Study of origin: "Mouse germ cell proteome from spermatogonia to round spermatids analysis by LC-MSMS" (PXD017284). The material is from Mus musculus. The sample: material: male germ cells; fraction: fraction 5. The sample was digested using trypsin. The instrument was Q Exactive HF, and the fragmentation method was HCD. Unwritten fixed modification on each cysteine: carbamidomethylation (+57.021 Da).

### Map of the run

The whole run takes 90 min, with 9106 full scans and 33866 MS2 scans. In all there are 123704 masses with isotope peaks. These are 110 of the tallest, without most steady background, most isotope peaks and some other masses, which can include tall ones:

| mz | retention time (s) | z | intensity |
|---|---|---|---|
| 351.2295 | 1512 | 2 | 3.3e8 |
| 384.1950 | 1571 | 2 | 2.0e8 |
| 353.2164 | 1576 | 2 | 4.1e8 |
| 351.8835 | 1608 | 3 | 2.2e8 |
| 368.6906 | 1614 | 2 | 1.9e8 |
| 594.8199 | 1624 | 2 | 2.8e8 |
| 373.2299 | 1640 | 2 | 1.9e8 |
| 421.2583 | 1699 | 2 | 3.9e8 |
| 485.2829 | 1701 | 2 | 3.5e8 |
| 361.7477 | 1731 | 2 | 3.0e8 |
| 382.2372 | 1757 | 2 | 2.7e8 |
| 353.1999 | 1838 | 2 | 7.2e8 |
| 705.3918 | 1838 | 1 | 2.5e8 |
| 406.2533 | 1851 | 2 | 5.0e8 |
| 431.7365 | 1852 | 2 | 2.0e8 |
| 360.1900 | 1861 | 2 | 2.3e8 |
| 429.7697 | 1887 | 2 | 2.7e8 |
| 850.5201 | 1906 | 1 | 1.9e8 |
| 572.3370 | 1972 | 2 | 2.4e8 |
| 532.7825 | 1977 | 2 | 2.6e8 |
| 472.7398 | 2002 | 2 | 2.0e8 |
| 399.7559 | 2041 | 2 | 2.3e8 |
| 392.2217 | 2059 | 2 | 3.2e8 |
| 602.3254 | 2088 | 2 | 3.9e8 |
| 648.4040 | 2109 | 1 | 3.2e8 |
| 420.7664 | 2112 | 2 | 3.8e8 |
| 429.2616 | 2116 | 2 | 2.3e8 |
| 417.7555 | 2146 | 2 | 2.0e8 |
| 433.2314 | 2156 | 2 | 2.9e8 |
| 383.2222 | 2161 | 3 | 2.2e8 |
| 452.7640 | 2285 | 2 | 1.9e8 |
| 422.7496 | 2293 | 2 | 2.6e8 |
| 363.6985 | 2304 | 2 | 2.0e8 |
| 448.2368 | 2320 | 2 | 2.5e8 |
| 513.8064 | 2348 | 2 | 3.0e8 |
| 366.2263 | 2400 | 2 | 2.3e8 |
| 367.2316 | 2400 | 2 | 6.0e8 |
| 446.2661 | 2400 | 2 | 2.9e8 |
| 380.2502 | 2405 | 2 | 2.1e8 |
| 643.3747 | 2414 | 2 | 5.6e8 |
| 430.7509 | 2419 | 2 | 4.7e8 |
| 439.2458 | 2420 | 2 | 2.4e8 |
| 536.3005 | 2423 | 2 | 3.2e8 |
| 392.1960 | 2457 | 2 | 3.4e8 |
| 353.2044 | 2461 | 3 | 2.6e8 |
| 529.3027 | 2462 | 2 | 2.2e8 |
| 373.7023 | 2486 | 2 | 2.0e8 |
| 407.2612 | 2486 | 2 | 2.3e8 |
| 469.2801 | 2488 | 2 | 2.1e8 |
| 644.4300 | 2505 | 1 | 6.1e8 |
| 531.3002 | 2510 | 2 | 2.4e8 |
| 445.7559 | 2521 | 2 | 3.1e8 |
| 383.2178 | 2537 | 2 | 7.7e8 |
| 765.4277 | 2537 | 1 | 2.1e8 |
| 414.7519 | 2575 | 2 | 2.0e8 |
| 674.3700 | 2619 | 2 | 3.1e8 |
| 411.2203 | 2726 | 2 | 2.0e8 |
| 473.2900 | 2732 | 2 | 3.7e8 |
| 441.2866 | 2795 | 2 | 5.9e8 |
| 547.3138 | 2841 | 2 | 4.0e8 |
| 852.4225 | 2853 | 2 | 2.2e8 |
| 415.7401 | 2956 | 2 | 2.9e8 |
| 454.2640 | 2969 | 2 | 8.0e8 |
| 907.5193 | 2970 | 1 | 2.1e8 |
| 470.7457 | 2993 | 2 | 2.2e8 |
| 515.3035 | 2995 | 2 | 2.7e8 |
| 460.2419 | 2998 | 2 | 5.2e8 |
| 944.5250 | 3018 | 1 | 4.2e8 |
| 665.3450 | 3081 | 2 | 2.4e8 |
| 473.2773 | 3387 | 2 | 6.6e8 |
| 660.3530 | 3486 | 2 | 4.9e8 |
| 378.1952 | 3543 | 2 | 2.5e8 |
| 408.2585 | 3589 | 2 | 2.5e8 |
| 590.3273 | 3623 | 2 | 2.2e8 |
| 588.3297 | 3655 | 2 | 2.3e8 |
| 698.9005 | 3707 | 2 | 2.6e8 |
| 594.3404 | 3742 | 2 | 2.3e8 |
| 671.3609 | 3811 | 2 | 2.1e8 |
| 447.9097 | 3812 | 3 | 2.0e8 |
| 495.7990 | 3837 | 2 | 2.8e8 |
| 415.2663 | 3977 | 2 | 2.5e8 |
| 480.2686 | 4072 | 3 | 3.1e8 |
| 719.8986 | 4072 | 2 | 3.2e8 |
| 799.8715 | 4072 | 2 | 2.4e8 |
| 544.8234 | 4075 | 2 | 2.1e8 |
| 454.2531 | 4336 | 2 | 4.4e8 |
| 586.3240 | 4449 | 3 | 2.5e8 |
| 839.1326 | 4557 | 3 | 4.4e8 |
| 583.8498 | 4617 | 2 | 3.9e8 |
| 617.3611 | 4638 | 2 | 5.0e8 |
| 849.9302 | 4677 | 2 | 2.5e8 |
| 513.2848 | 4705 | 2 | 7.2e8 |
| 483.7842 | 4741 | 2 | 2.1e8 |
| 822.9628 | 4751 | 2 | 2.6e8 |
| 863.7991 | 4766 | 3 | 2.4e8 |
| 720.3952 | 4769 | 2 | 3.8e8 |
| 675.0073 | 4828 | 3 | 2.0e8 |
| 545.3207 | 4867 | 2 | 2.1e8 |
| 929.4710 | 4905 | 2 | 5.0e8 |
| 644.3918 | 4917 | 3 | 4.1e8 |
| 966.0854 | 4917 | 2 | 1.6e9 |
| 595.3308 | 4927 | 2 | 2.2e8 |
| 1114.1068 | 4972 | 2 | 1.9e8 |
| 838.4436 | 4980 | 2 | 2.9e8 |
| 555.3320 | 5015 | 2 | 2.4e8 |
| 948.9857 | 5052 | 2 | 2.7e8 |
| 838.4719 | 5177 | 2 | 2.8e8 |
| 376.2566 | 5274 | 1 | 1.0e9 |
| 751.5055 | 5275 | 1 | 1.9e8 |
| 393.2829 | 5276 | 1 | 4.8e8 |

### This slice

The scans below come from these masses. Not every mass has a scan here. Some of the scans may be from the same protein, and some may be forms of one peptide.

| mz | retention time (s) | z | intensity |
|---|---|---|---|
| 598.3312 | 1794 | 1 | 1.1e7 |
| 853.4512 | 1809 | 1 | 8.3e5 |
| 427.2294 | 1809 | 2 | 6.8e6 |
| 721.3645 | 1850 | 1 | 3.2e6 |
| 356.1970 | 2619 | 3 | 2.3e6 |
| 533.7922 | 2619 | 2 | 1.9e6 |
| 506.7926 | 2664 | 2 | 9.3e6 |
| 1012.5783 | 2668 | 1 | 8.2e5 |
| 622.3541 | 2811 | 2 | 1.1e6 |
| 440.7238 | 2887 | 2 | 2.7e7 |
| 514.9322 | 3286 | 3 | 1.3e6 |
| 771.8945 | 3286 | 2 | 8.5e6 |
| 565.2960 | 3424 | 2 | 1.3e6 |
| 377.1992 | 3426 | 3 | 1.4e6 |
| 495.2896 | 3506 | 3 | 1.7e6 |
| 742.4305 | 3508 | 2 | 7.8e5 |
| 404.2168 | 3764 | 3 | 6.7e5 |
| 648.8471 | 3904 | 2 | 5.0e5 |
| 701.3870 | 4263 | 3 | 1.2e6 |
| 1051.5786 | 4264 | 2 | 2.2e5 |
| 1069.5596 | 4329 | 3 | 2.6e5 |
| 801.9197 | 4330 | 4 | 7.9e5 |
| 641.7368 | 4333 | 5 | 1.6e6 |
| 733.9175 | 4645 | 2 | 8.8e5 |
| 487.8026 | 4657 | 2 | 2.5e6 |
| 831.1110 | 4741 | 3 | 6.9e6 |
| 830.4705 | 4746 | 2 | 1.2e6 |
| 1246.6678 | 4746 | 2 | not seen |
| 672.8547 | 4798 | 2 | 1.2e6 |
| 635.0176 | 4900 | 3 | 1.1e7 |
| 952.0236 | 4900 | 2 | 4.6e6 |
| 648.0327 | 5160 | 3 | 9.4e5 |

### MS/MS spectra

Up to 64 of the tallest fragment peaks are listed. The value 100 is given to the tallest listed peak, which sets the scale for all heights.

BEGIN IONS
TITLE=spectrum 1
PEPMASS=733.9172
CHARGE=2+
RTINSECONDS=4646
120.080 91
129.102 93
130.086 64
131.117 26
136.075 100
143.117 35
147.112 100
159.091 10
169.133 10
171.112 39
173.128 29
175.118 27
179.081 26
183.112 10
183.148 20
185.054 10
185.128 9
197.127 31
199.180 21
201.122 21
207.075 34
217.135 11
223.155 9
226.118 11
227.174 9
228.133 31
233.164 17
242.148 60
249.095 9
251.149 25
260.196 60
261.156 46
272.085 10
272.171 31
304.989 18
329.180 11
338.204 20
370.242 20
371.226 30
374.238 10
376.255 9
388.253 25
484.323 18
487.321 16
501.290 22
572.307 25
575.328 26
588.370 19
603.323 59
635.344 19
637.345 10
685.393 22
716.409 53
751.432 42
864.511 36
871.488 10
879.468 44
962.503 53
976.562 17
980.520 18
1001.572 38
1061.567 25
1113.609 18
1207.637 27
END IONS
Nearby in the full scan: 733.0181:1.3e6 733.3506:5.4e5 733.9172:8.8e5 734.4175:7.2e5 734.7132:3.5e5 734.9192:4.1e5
ID: (pyro)-QILQHLYTVQLK - confident
Fragment assignments:
ion	m/z
y1	147.112
imm. Y	136.075
y1-H2O	129.102
y1-NH3	130.086
int(LQ)	242.148
y2	260.196
b5	603.323
b6	716.409
b8-H2O	962.503
b7	879.468
y6	751.432
y8	1001.572
y7	864.511
int(VQ)	228.133
a2	197.127
y3-NH3	371.226
int(TV-CO)	173.128
b10	1207.637
a5	575.328
int(HL)	251.149
y3	388.253
b9-H2O	1061.567
y8 2+	501.290
int(TV)	201.122
int(IL-CO)	199.180
y3-H2O	370.242
b3	338.204
y5	588.370
b8	980.520
y4	487.321
int(TVQ)	329.180
int(TV-H2O)	183.112
int(IL)	227.174
int(HL-CO)	223.155

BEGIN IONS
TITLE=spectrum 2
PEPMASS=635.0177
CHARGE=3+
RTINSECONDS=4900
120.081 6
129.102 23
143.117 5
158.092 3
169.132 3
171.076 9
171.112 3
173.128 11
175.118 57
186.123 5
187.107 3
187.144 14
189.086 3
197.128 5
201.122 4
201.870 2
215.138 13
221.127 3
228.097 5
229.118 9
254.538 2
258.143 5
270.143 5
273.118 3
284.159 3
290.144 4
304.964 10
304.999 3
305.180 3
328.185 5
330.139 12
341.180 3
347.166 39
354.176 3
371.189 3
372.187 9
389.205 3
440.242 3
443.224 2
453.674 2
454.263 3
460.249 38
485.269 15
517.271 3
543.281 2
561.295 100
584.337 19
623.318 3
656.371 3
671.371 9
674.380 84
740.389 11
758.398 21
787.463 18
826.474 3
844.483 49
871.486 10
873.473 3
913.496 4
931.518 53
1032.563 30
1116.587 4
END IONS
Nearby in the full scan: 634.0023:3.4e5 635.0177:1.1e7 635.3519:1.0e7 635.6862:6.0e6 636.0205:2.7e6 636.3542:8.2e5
ID: AGKDLVSSLTSGLLTIGDR - confident
Fragment assignments:
ion	m/z
y5	561.295
y6	674.380
y1	175.118
y9	931.518
y8	844.483
y3	347.166
y4	460.249
y10	1032.563
b8	758.398
b6	584.337
y7	787.463
b5	485.269
int(LT-CO)	187.144
int(LT)	215.138
y3-NH3	330.139
int(SL-CO)	173.128
b8-H2O	740.389
b9	871.486
int(TS-H2O)	171.076
int(DL)	229.118
b4	372.187
b7	671.371
b3-H2O 2+	120.081
int(DLV)	328.185
int(SGL)	258.143
int(GL-CO)	143.117
int(GK)	186.123
int(LT-H2O)	197.128
int(SL)	201.122
b12	1116.587
y2	290.144
y9-H2O	913.496
int(GL)	171.112
b4-H2O	354.176
y6-H2O	656.371
b6-NH3 2+	284.159
int(TS)	189.086
b8-NH3 2+	371.189
y8-H2O	826.474
y1-NH3	158.092
y2-NH3	273.118
int(VS)	187.107
y4-NH3	443.224
y5-H2O	543.281

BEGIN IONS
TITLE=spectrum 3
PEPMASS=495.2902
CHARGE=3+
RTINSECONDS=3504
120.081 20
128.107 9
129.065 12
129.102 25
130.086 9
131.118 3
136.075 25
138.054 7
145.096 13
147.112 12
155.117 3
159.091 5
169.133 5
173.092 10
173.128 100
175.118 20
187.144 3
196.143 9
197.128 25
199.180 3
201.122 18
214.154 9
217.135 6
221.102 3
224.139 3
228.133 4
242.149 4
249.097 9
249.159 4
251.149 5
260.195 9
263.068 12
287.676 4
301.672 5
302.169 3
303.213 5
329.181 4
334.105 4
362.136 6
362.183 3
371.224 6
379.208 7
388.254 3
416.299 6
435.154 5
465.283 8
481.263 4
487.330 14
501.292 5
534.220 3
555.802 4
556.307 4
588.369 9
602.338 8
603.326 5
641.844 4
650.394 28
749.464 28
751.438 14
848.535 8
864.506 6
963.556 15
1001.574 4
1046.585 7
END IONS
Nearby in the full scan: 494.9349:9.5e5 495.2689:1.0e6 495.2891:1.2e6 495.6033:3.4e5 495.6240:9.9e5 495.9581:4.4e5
Against scan 1, this peptide measures about 17.03 Da heavier. Shared peaks include that scan's y1, y2, y3, y5, y6, y8 and y8 2+.
ID: QILQHLYTVQLK - confident
Fragment assignments:
ion	m/z
y1-H2O	129.102
imm. Y	136.075
y6	751.438
y1	147.112
y1-NH3	130.086
y5	588.369
y2	260.195
a2	214.154
b4-H2O	465.283
b5-H2O	602.338
int(LQH)	379.208
y3-NH3	371.224
b5-NH3	603.326
y8 2+	501.292
b5-H2O 2+	301.672
b2	242.149
y8	1001.574
int(TVQ)	329.181
b2-H2O	224.139
y3	388.254
Probable co-eluting peptide: TVTAM(ox)DVVYALKR, 3+, precursor 494.93. Ions: y1 175.118, b2 201.122, b3 302.169, y2 303.213, y3 416.299, y4 487.330, y5 650.394, y6 749.464, y7 848.535, y8 963.556

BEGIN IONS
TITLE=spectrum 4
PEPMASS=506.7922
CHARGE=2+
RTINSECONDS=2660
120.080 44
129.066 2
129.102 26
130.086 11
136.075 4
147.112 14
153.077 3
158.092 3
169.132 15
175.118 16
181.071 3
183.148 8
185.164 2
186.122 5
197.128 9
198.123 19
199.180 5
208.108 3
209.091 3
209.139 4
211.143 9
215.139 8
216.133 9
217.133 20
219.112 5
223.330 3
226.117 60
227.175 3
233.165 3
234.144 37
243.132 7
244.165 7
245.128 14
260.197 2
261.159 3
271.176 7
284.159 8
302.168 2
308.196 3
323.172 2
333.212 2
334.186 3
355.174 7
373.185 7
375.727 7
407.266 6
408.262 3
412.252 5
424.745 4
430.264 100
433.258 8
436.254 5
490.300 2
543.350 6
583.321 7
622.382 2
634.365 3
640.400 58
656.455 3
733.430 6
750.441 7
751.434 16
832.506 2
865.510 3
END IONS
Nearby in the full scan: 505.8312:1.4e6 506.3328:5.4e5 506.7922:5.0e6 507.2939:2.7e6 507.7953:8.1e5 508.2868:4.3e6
ID: FPQPIPVSK - confident
Fragment assignments:
ion	m/z
y4	430.264
int(PQ)	226.117
y6	640.400
imm. F	120.080
y2	234.144
y1-H2O	129.102
a2	217.133
int(PQ-CO)	198.123
y7-NH3	751.434
int(PV-CO)	169.132
y1	147.112
b2	245.128
y1-NH3	130.086
int(PV)	197.128
y2-H2O	216.133
int(PI)	211.143
y8 2+	433.258
int(PVS)	284.159
int(PI-CO)	183.148
b5	583.321
y7-H2O 2+	375.727
y7-H2O	750.441
b3	373.185
b3-H2O	355.174
y5	543.350
int(PIPV)	407.266
int(PQPI)	436.254
y4-H2O	412.252
y8-NH3 2+	424.745
y8	865.510
int(PIP)	308.196
int(PQP)	323.172
y3	333.212

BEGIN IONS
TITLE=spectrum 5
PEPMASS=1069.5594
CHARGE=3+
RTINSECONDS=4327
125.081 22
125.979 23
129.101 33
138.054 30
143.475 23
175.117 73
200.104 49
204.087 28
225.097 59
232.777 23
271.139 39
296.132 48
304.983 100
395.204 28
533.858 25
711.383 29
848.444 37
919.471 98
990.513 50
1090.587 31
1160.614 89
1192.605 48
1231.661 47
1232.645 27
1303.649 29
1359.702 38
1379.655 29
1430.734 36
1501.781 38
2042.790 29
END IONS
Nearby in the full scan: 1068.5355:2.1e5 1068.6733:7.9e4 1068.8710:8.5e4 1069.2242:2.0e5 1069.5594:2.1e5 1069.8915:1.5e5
ID: GAAAQGQTHTVAVQAQALAAQAAVAAHAVQTHR selected as M+2 - fairly confident
Fragment assignments:
ion	m/z
y8	919.471
y11	1160.614
y1	175.117
y9	990.513
b3	200.104
b13	1192.605
y12	1231.661
b4	271.139
y15	1501.781
y13	1359.702
y7	848.444
y14	1430.734
y6	711.383
b14-NH3	1303.649
y3-H2O	395.204

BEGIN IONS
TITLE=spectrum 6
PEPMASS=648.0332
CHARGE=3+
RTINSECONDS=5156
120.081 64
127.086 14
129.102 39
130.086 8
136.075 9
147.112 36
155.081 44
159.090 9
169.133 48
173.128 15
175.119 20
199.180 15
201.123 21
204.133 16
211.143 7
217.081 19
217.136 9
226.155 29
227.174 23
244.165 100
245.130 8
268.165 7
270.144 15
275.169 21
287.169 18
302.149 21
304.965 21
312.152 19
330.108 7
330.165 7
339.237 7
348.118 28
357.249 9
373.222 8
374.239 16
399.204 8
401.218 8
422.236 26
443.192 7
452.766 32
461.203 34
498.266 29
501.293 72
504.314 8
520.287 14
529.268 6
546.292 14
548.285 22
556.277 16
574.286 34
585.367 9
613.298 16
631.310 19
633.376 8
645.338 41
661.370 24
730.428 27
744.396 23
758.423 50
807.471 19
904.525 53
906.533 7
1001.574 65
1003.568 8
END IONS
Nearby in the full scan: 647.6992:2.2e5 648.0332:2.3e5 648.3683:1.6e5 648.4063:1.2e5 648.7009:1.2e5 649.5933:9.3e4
ID: no peptide assigned

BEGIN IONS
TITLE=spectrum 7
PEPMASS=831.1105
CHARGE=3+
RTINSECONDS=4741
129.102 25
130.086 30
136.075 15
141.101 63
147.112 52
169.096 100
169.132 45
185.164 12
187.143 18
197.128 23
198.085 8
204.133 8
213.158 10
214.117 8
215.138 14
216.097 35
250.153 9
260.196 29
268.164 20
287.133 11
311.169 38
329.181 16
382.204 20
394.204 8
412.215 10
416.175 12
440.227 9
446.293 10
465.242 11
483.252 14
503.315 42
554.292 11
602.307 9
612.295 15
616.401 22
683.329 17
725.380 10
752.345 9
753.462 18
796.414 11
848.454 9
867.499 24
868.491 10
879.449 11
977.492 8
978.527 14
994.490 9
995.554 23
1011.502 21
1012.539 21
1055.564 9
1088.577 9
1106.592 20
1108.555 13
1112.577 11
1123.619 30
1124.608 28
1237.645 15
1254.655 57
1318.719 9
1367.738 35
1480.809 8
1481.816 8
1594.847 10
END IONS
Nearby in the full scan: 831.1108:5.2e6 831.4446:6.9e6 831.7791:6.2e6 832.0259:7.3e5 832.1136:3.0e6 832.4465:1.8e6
ID: APVNTAELTNLLMQQNHIGSVIK - confident
Fragment assignments:
ion	m/z
b2	169.096
a2	141.101
y11	1254.655
y1	147.112
int(PV-CO)	169.132
y5	503.315
int(PVN)	311.169
int(NT)	216.097
y12	1367.738
y10	1123.619
y1-NH3	130.086
y2	260.196
y1-H2O	129.102
y8	867.499
int(PV)	197.128
y9	995.554
y6	616.401
b10	1011.502
b11-H2O	1106.592
b3	268.164
b4	382.204
y7	753.462
b7	683.329
int(LTN)	329.181
int(PVNTAE)	612.295
y11-NH3	1237.645
b5	483.252
y9-NH3	978.527
y4-NH3 2+	215.138
int(NTAE)	416.175
int(VI-CO)	185.164
int(NTA)	287.133
b6	554.292
b9-H2O	879.449
b5-H2O	465.242
y20 2+	1112.577
b8	796.414
int(PVNT)	412.215
int(VI)	213.158
y14	1594.847
y4	446.293
b10-NH3	994.490
y15 2+	848.454
b3-H2O	250.153
y19 2+	1055.564
y13 iso1	1481.816
int(VN)	214.117
int(NT-H2O)	198.085
y13	1480.809

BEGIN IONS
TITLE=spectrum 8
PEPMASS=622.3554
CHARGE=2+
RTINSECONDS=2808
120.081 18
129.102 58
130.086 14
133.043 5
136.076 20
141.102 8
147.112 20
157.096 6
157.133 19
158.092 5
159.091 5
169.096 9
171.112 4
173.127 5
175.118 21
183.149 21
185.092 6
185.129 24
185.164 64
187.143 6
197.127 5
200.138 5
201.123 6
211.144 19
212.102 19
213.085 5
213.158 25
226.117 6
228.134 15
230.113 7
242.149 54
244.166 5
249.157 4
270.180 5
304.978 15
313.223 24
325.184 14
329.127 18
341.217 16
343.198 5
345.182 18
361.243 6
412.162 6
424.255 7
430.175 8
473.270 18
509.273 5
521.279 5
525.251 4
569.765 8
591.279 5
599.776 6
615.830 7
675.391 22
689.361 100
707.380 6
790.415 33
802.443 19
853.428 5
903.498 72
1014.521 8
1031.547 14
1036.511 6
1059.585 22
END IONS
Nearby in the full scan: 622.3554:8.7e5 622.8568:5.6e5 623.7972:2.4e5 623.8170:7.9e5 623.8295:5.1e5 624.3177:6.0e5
ID: VLQTLPACTLK - confident
Fragment assignments:
ion	m/z
y6	689.361
y8	903.498
a2	185.164
y1-H2O	129.102
int(LQ)	242.149
b2	213.158
a3	313.223
int(LP-CO)	183.149
y1	147.112
y7	802.443
int(QT-H2O)	212.102
int(LP)	211.144
int(PAC)	329.127
y6 2+	345.182
b3	341.217
y1-NH3	130.086
y9	1031.547
int(LQT-H2O)	325.184
int(PA)	169.096
y9-NH3	1014.521
int(PACT)	430.175
int(PA-CO)	141.102
b4-H2O	424.255
int(QT)	230.113
y3	361.243
imm. C(cam)	133.043
int(LQT)	343.198
y4	521.279

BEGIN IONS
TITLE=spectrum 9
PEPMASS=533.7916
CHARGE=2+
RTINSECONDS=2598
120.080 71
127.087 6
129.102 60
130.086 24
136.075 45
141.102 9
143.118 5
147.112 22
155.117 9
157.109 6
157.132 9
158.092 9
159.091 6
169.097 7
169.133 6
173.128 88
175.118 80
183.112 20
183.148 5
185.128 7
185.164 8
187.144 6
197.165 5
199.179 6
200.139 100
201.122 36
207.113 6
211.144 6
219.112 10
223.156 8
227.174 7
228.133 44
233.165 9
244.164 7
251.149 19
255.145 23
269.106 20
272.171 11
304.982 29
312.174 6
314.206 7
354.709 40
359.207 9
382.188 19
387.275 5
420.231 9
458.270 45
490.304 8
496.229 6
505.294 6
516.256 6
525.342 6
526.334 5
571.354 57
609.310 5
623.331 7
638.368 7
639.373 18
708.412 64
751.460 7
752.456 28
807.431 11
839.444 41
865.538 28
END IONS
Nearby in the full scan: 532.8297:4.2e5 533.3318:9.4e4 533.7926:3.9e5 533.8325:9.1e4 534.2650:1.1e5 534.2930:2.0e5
ID: NLMHLVSPR - confident
Fragment assignments:
ion	m/z
a2	200.139
y1	175.118
y6	708.412
y5	571.354
y4	458.270
b2	228.133
y7	839.444
y6 2+	354.709
y2-NH3	255.145
int(MH)	269.106
int(HL)	251.149
int(LMH)	382.188
y2	272.171
y3	359.207
y7 2+	420.231
y1-NH3	158.092
int(HL-CO)	223.156
y1-H2O	157.109
b4	496.229
b5	609.310

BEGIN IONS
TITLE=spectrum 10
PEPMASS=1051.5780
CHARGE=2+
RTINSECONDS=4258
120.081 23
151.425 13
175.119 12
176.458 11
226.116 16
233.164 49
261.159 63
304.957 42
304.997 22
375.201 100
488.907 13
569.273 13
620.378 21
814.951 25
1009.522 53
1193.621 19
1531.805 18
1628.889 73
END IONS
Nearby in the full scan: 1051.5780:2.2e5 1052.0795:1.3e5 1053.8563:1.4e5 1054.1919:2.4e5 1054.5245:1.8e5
ID: FINVPPQIALPMHQQLQK - tentative
Fragment assignments:
ion	m/z
b3	375.201
y14	1628.889
b2	261.159
y8	1009.522
a2	233.164
y14 2+	814.951
imm. F	120.081
int(PPQIAL)	620.378
int(PQ)	226.116

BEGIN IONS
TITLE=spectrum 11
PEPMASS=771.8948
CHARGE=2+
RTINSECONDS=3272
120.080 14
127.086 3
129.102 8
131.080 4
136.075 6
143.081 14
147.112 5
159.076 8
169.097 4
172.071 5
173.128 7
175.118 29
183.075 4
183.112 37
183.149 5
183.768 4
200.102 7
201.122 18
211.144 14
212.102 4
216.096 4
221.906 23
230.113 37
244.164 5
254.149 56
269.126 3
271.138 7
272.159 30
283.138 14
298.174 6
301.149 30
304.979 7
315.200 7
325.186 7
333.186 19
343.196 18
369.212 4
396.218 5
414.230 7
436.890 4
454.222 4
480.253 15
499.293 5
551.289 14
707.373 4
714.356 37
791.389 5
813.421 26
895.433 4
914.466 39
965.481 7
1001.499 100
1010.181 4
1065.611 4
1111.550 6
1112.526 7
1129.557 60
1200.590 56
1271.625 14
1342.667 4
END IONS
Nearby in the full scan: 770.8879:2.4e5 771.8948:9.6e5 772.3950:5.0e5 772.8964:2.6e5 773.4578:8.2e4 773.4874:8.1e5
ID: LSAAAQSTVYAFSAR - confident
Fragment assignments:
ion	m/z
y9	1001.499
y10	1129.557
y11	1200.590
b3-H2O	254.149
y8	914.466
int(SAA)	230.113
y6	714.356
b2-H2O	183.112
b3	272.159
int(SAAA)	301.149
y1	175.118
y7	813.421
y3	333.186
b2	201.122
b4	343.196
y4	480.253
int(AA)	143.081
imm. F	120.080
y12	1271.625
y5	551.289
int(SA)	159.076
b5	414.230
int(AQ)	200.102
a2	173.128
b4-H2O	325.186
a4	315.200
y10-NH3	1112.526
int(AAQ)	271.138
imm. Y	136.075
y10-H2O	1111.550
a3	244.164
b5-H2O	396.218
y13	1342.667
int(QS)	216.096
int(SAA-H2O)	212.102
int(SA-CO)	131.080

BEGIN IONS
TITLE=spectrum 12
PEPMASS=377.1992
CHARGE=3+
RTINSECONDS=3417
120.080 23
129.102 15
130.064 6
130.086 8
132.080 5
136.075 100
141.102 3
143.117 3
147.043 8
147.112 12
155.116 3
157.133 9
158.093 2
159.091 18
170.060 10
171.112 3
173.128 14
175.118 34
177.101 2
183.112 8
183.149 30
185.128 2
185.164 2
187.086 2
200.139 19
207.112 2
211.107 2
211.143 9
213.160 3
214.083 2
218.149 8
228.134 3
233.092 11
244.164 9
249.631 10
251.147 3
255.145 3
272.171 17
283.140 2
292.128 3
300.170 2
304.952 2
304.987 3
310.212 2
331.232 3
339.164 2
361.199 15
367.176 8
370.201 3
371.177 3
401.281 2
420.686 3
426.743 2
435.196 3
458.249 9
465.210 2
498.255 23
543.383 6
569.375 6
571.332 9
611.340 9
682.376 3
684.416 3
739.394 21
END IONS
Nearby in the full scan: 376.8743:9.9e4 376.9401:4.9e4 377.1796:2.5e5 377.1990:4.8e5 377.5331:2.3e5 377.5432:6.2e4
ID: YNLGAIHWR - confident
Fragment assignments:
ion	m/z
imm. Y	136.075
y1	175.118
y3	498.255
y6	739.394
int(NL-CO)	200.139
imm. W	159.091
y2	361.199
y3 2+	249.631
int(AI-CO)	157.133
y4	611.340
y5	682.376
int(LG)	171.112
int(LG-CO)	143.117
y6 2+	370.201
int(IH)	251.147
int(NL)	228.134
y7 2+	426.743
int(AI)	185.128
y1-NH3	158.093

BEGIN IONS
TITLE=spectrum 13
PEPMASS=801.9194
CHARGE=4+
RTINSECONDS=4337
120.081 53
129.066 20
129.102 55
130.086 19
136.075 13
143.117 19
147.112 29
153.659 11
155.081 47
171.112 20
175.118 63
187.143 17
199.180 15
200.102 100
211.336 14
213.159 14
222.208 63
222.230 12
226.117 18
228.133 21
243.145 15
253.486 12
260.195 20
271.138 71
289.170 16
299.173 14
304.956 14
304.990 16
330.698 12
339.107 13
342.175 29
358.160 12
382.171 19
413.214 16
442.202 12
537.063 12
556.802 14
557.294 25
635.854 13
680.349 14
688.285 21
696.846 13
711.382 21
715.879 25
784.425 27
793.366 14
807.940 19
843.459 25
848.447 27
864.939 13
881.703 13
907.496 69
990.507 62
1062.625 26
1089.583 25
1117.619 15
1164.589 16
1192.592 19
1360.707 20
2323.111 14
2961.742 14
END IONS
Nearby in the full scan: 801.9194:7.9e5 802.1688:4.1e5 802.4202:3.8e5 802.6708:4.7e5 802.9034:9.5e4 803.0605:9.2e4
ID: GAAAQGQTHTVAVQAQALAAQAAVAAHAVQTHR - fairly confident
Fragment assignments:
ion	m/z
b3	200.102
b4	271.138
y18 2+	907.496
y1	175.118
y9	990.507
int(AAAQ)	342.175
y7	848.447
y14 2+	715.879
y10	1089.583
y17 2+	843.459
y6	711.382
b2	129.066
y16 2+	807.940
b13	1192.592
b5-NH3	382.171
a4	243.145
y13 2+	680.349

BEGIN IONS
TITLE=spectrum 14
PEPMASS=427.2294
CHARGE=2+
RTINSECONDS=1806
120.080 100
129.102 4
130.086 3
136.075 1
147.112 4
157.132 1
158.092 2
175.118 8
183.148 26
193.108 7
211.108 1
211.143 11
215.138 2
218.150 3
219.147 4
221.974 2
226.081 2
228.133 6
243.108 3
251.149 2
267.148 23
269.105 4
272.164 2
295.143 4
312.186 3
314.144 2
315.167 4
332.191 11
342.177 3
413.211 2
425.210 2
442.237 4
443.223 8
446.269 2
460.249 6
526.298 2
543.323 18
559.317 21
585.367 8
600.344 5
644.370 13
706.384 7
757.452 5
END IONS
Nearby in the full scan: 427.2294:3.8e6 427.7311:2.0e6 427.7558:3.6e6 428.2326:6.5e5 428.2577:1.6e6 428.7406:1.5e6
ID: FFVQNAK - confident
Fragment assignments:
ion	m/z
imm. F	120.080
a2	267.148
y5	559.317
y3	332.191
y4-NH3	443.223
y6	706.384
y4	460.249
int(VQ)	228.133
b2	295.143
y1-H2O	129.102
y1	147.112
y4-H2O	442.237
y3-NH3	315.167
int(VQN)	342.177
y2	218.150
int(QN)	243.108
y1-NH3	130.086
int(QNA)	314.144
int(VQNA)	413.211

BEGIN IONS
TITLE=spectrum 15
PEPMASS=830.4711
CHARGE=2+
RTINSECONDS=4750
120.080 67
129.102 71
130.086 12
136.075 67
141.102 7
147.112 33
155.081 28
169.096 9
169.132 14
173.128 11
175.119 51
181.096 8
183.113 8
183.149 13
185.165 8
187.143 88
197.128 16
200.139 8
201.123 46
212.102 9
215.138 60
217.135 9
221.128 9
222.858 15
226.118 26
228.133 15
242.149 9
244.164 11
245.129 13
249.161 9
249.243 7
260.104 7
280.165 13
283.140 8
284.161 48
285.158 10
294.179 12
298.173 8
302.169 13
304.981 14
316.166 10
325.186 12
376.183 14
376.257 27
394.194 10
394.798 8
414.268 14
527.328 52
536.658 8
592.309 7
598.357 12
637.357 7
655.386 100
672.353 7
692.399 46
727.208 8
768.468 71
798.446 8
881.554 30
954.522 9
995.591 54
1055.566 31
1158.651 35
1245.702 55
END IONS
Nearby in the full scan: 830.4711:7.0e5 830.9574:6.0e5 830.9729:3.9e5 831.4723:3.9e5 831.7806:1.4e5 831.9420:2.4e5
ID: TLSLSYNLLGAPALAR - confident
Fragment assignments:
ion	m/z
y7	655.386
a2	187.143
y8	768.468
imm. Y	136.075
b2	215.138
y12	1245.702
y10	995.591
y5	527.328
y1	175.119
b3-H2O	284.161
int(LS)	201.123
y11	1158.651
y9	881.554
int(GAP)	226.118
b2-H2O	197.128
int(NL)	228.133
b3	302.169
y6	598.357
int(LS-CO)	173.128
int(AP)	169.096
int(LGA)	242.149
int(NL-CO)	200.139
int(LS-H2O)	183.113
int(AP-CO)	141.102

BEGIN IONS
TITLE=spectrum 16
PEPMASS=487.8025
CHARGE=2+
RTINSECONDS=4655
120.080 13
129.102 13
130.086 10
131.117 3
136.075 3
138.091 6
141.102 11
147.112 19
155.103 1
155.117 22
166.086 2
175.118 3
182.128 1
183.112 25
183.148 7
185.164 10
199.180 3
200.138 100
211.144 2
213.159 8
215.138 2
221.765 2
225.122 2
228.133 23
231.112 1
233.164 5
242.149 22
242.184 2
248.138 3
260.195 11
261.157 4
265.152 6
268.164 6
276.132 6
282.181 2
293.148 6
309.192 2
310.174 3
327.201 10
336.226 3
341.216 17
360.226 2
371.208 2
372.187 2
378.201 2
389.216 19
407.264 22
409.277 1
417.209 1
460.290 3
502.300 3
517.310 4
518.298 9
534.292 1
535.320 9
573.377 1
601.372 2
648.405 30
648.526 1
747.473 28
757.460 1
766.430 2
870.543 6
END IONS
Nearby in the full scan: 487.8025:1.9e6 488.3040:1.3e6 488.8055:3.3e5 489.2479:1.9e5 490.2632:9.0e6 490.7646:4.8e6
ID: NLVLQFLK - confident
Fragment assignments:
ion	m/z
a2	200.138
y5	648.405
y6	747.473
b2	228.133
y3	407.264
int(LQ)	242.149
y1	147.112
int(LQF)	389.216
int(VLQ)	341.216
y1-H2O	129.102
imm. F	120.080
y2	260.195
int(LV-CO)	185.164
y1-NH3	130.086
b3	327.201
y4	535.320
y4-NH3	518.298
int(LV)	213.159
int(QF)	276.132
y4 2+	268.164
int(FL-CO)	233.164
int(FL)	261.157
y4-H2O	517.310
int(QF-CO)	248.138
b3-NH3	310.174
int(LQFL)	502.300
y2-H2O	242.184
b3-H2O	309.192

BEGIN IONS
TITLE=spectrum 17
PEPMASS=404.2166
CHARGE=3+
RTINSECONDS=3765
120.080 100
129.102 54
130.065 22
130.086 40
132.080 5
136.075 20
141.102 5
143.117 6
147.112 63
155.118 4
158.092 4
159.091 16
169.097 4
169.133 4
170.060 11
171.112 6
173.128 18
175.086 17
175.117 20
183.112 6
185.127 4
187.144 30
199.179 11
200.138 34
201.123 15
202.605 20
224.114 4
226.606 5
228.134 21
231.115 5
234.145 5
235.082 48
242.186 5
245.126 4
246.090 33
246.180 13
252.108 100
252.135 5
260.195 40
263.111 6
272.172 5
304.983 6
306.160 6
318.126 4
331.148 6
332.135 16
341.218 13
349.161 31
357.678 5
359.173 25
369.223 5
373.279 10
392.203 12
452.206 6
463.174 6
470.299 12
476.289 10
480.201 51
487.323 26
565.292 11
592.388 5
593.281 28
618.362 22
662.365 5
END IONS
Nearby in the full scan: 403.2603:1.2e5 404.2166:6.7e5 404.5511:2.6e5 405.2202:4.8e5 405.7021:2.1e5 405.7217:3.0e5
ID: NHPMLMNLLK - confident
Fragment assignments:
ion	m/z
b2	252.108
y1	147.112
y1-H2O	129.102
b4	480.201
b2-NH3	235.082
y1-NH3	130.086
y2	260.195
int(NL-CO)	200.138
int(MN)	246.090
b3	349.161
y3 2+	187.144
b5	593.281
y4	487.323
int(LMN)	359.173
y5	618.362
int(NL)	228.134
b3 2+	175.086
b3-NH3	332.135
int(NLL)	341.218
y4-NH3	470.299
a5	565.292
y3	373.279
b4-NH3	463.174
a4	452.206
b3-H2O	331.148
y2-H2O	242.186
a2	224.114

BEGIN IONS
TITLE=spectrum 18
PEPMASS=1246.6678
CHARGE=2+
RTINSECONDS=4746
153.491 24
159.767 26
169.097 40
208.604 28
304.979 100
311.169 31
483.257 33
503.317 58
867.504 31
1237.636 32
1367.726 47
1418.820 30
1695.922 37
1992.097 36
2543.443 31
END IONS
ID: APVNTAELTNLLMQQNHIGSVIK selected as M+1 - fairly confident
Fragment assignments:
ion	m/z
y5	503.317
b2	169.097
y15	1695.922
b5	483.257
y8	867.504
int(PVN)	311.169

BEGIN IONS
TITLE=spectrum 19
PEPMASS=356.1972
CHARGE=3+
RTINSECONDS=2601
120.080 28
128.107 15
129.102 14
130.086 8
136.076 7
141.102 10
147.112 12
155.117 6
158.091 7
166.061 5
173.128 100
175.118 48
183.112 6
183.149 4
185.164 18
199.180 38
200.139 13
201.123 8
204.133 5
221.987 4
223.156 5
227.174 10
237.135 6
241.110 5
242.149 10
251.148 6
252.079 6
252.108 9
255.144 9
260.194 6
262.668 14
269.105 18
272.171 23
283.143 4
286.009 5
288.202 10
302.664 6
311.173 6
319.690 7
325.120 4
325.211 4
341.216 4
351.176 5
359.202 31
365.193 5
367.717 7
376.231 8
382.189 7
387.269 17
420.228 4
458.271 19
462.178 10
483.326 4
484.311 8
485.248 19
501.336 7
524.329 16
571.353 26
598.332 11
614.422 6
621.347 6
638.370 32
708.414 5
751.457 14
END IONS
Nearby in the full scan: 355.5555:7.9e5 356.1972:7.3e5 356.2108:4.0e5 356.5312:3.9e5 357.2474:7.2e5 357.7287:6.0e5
The same neutral mass as scan 9, in a different charge state and at about the same time. Shared peaks include that scan's y1, y2, y3, y4, y5, y6 and y7 2+.
ID: NLMHLVSPR - confident
Fragment assignments:
ion	m/z
y1	175.118
y3	359.202
y5	571.353
y2	272.171
y4	458.271
a2	200.139
y2-NH3	255.144
y1-NH3	158.091
int(LMH)	382.189
y6	708.414
y7 2+	420.228

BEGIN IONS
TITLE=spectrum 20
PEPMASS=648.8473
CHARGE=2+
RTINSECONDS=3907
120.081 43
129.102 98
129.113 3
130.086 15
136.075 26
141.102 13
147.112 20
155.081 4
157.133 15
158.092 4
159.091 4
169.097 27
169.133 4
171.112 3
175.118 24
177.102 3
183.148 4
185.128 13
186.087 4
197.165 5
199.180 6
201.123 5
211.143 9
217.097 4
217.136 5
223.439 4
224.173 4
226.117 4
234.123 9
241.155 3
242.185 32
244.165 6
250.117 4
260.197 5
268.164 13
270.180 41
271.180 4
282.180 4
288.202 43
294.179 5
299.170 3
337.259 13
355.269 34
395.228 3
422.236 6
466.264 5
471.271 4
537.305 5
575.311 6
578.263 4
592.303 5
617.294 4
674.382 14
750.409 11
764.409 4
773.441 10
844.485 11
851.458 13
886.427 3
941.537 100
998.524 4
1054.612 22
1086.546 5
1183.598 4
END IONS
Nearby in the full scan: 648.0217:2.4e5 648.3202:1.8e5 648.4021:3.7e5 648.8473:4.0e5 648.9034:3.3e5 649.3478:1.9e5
ID: IANFTNVAATFK - confident
Fragment assignments:
ion	m/z
y1-H2O	129.102
imm. F	120.081
y1	147.112
a2	157.133
y1-NH3	130.086
y8	851.458
b2	185.128
y7	750.409
y2	294.179
y4	466.264
y11 2+	592.303
y5	537.305
a3	271.180
y9	998.524
y11	1183.598
b3	299.170
y3	395.228

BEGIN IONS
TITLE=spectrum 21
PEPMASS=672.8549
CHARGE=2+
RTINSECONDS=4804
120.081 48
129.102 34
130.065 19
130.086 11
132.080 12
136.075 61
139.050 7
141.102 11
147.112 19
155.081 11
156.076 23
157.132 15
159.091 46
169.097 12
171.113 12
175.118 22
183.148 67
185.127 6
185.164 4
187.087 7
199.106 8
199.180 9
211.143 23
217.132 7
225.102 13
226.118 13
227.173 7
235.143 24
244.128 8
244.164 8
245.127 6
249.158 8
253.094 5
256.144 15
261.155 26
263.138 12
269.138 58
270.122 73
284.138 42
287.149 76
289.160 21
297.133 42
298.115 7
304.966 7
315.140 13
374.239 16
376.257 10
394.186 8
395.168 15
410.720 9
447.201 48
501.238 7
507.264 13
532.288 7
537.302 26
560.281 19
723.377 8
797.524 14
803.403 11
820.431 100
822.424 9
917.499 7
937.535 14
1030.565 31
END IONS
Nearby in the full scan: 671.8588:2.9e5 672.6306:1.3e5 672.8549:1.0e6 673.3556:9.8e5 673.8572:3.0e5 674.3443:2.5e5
ID: QWPIPWYLNK - confident
Fragment assignments:
ion	m/z
y6	820.431
a2	287.149
int(PI-CO)	183.148
imm. Y	136.075
int(PWY)	447.201
imm. W	159.091
b2-H2O	297.133
int(WP)	284.138
y1-H2O	129.102
y8	1030.565
y2	261.155
y4	537.302
int(PI)	211.143
int(IPWY)	560.281
y1	147.112
y3	374.239
b3-NH3	395.168
int(WP-CO)	256.144
b4-H2O	507.264
b2	315.140
y1-NH3	130.086
y6-NH3	803.403
y6 2+	410.720
b3-H2O	394.186
y2-NH3	244.128
y5	723.377
b2-NH3	298.115

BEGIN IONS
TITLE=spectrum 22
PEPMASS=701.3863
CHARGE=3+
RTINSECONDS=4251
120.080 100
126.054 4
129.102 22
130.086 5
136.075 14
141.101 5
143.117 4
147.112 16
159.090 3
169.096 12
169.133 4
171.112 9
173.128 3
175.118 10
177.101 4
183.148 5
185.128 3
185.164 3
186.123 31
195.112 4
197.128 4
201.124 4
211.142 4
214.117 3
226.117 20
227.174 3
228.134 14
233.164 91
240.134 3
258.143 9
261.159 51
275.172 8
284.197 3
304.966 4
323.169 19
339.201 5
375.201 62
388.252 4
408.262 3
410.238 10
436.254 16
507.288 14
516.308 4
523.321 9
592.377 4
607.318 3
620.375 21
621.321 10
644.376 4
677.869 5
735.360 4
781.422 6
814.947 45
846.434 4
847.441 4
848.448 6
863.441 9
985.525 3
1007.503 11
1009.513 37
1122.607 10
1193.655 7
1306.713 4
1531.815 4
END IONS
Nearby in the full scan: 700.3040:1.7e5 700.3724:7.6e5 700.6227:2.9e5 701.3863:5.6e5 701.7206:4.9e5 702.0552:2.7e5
ID: FINVPPQIALPMHQQLQK - confident
Fragment assignments:
ion	m/z
imm. F	120.080
a2	233.164
b3	375.201
b2	261.159
y14 2+	814.947
y8	1009.513
int(NV-CO)	186.123
y1-H2O	129.102
int(PPQIAL)	620.375
int(PQ)	226.117
int(PPQ)	323.169
int(PPQI)	436.254
y1	147.112
int(PPQIA)	507.288
int(IN)	228.134
int(PQIA)	410.238
y9	1122.607
int(PQIAL)	523.321
y2-NH3	258.143
y2	275.172
y10	1193.655
y6	781.422
int(PQI)	339.201
y1-NH3	130.086
int(LP-CO)	183.148
int(LP)	211.142
y4	516.308
int(PMHQQL)	735.360
int(VP-CO)	169.133
y3	388.252
y11	1306.713
int(PP)	195.112
y13	1531.815
int(VP)	197.128
y5	644.376
int(NV)	214.117
int(IA)	185.128

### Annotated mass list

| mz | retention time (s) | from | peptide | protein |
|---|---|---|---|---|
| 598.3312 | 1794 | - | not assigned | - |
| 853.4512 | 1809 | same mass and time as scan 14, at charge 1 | FFVQNAK | Nxf2 |
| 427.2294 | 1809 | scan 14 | FFVQNAK | Nxf2 |
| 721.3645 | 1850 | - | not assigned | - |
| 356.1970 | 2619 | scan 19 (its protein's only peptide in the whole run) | NLMHLVSPR | Atg14 (rests on one peptide) |
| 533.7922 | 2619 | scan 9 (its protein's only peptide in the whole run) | NLMHLVSPR | Atg14 (rests on one peptide) |
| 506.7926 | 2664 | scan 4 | FPQPIPVSK | Med1 |
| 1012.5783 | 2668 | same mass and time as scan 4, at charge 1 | FPQPIPVSK | Med1 |
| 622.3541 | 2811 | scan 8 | VLQTLPACTLK | Tonsl |
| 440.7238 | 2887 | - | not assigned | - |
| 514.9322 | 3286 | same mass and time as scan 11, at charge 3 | LSAAAQSTVYAFSAR | Gpx1 |
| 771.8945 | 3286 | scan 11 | LSAAAQSTVYAFSAR | Gpx1 |
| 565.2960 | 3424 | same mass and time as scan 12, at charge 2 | YNLGAIHWR | Tonsl |
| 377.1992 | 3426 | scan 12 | YNLGAIHWR | Tonsl |
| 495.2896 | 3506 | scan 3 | QILQHLYTVQLK | Tonsl |
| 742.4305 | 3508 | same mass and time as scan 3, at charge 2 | QILQHLYTVQLK | Tonsl |
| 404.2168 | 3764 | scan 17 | NHPMLMNLLK | Med1 |
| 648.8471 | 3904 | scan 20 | IANFTNVAATFK | Acly |
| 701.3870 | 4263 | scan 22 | FINVPPQIALPMHQQLQK | Bccip |
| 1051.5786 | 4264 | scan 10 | FINVPPQIALPMHQQLQK (uncertain) | Bccip, if the peptide is right |
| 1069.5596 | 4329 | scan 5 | GAAAQGQTHTVAVQAQALAAQAAVAAHAVQTHR selected as M+2 | Pi4k2a |
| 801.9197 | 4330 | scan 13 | GAAAQGQTHTVAVQAQALAAQAAVAAHAVQTHR | Pi4k2a |
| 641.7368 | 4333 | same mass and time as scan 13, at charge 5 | GAAAQGQTHTVAVQAQALAAQAAVAAHAVQTHR | Pi4k2a |
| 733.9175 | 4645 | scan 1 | (pyro)-QILQHLYTVQLK | Tonsl |
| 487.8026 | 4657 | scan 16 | NLVLQFLK | Nxf2 |
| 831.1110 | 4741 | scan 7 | APVNTAELTNLLMQQNHIGSVIK | Bccip |
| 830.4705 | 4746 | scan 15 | TLSLSYNLLGAPALAR | Tonsl |
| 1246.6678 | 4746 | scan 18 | APVNTAELTNLLMQQNHIGSVIK selected as M+1 | Bccip |
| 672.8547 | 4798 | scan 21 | QWPIPWYLNK | Mrpl47 |
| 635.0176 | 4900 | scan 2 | AGKDLVSSLTSGLLTIGDR | Acly |
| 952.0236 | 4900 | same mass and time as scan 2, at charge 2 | AGKDLVSSLTSGLLTIGDR | Acly |
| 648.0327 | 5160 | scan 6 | not assigned | - |

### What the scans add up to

- Scans 1, 3, 8, 12 and 15: 4 peptides of Tonsoku-like protein (Tonsl, Q6NZL6). These scans cover residues 206-214, 432-443 and 1182-1208 of its 1363 residues.
- Scans 2 and 20: 2 peptides of ATP-citrate synthase (Acly, Q91V92). These scans cover residues 344-355 and 906-924 of its 1091 residues.
- Scans 4 and 17: 2 peptides of Mediator of RNA polymerase II transcription subunit 1 (Med1, Q925J9). These scans cover residues 307-315 and 641-650 of its 1575 residues.
- Scans 7, 18 and 22: 2 peptides of BRCA2 and CDKN1A-interacting protein (Bccip, Q9CWI3). These scans cover residues 87-109 and 186-203 of its 316 residues. Scan 10 may belong here too.
- Scans 14 and 16: 2 peptides of Tip-associated protein (Nxf2, Q4ZGD8). These scans cover residues 167-173 and 453-460 of its 691 residues.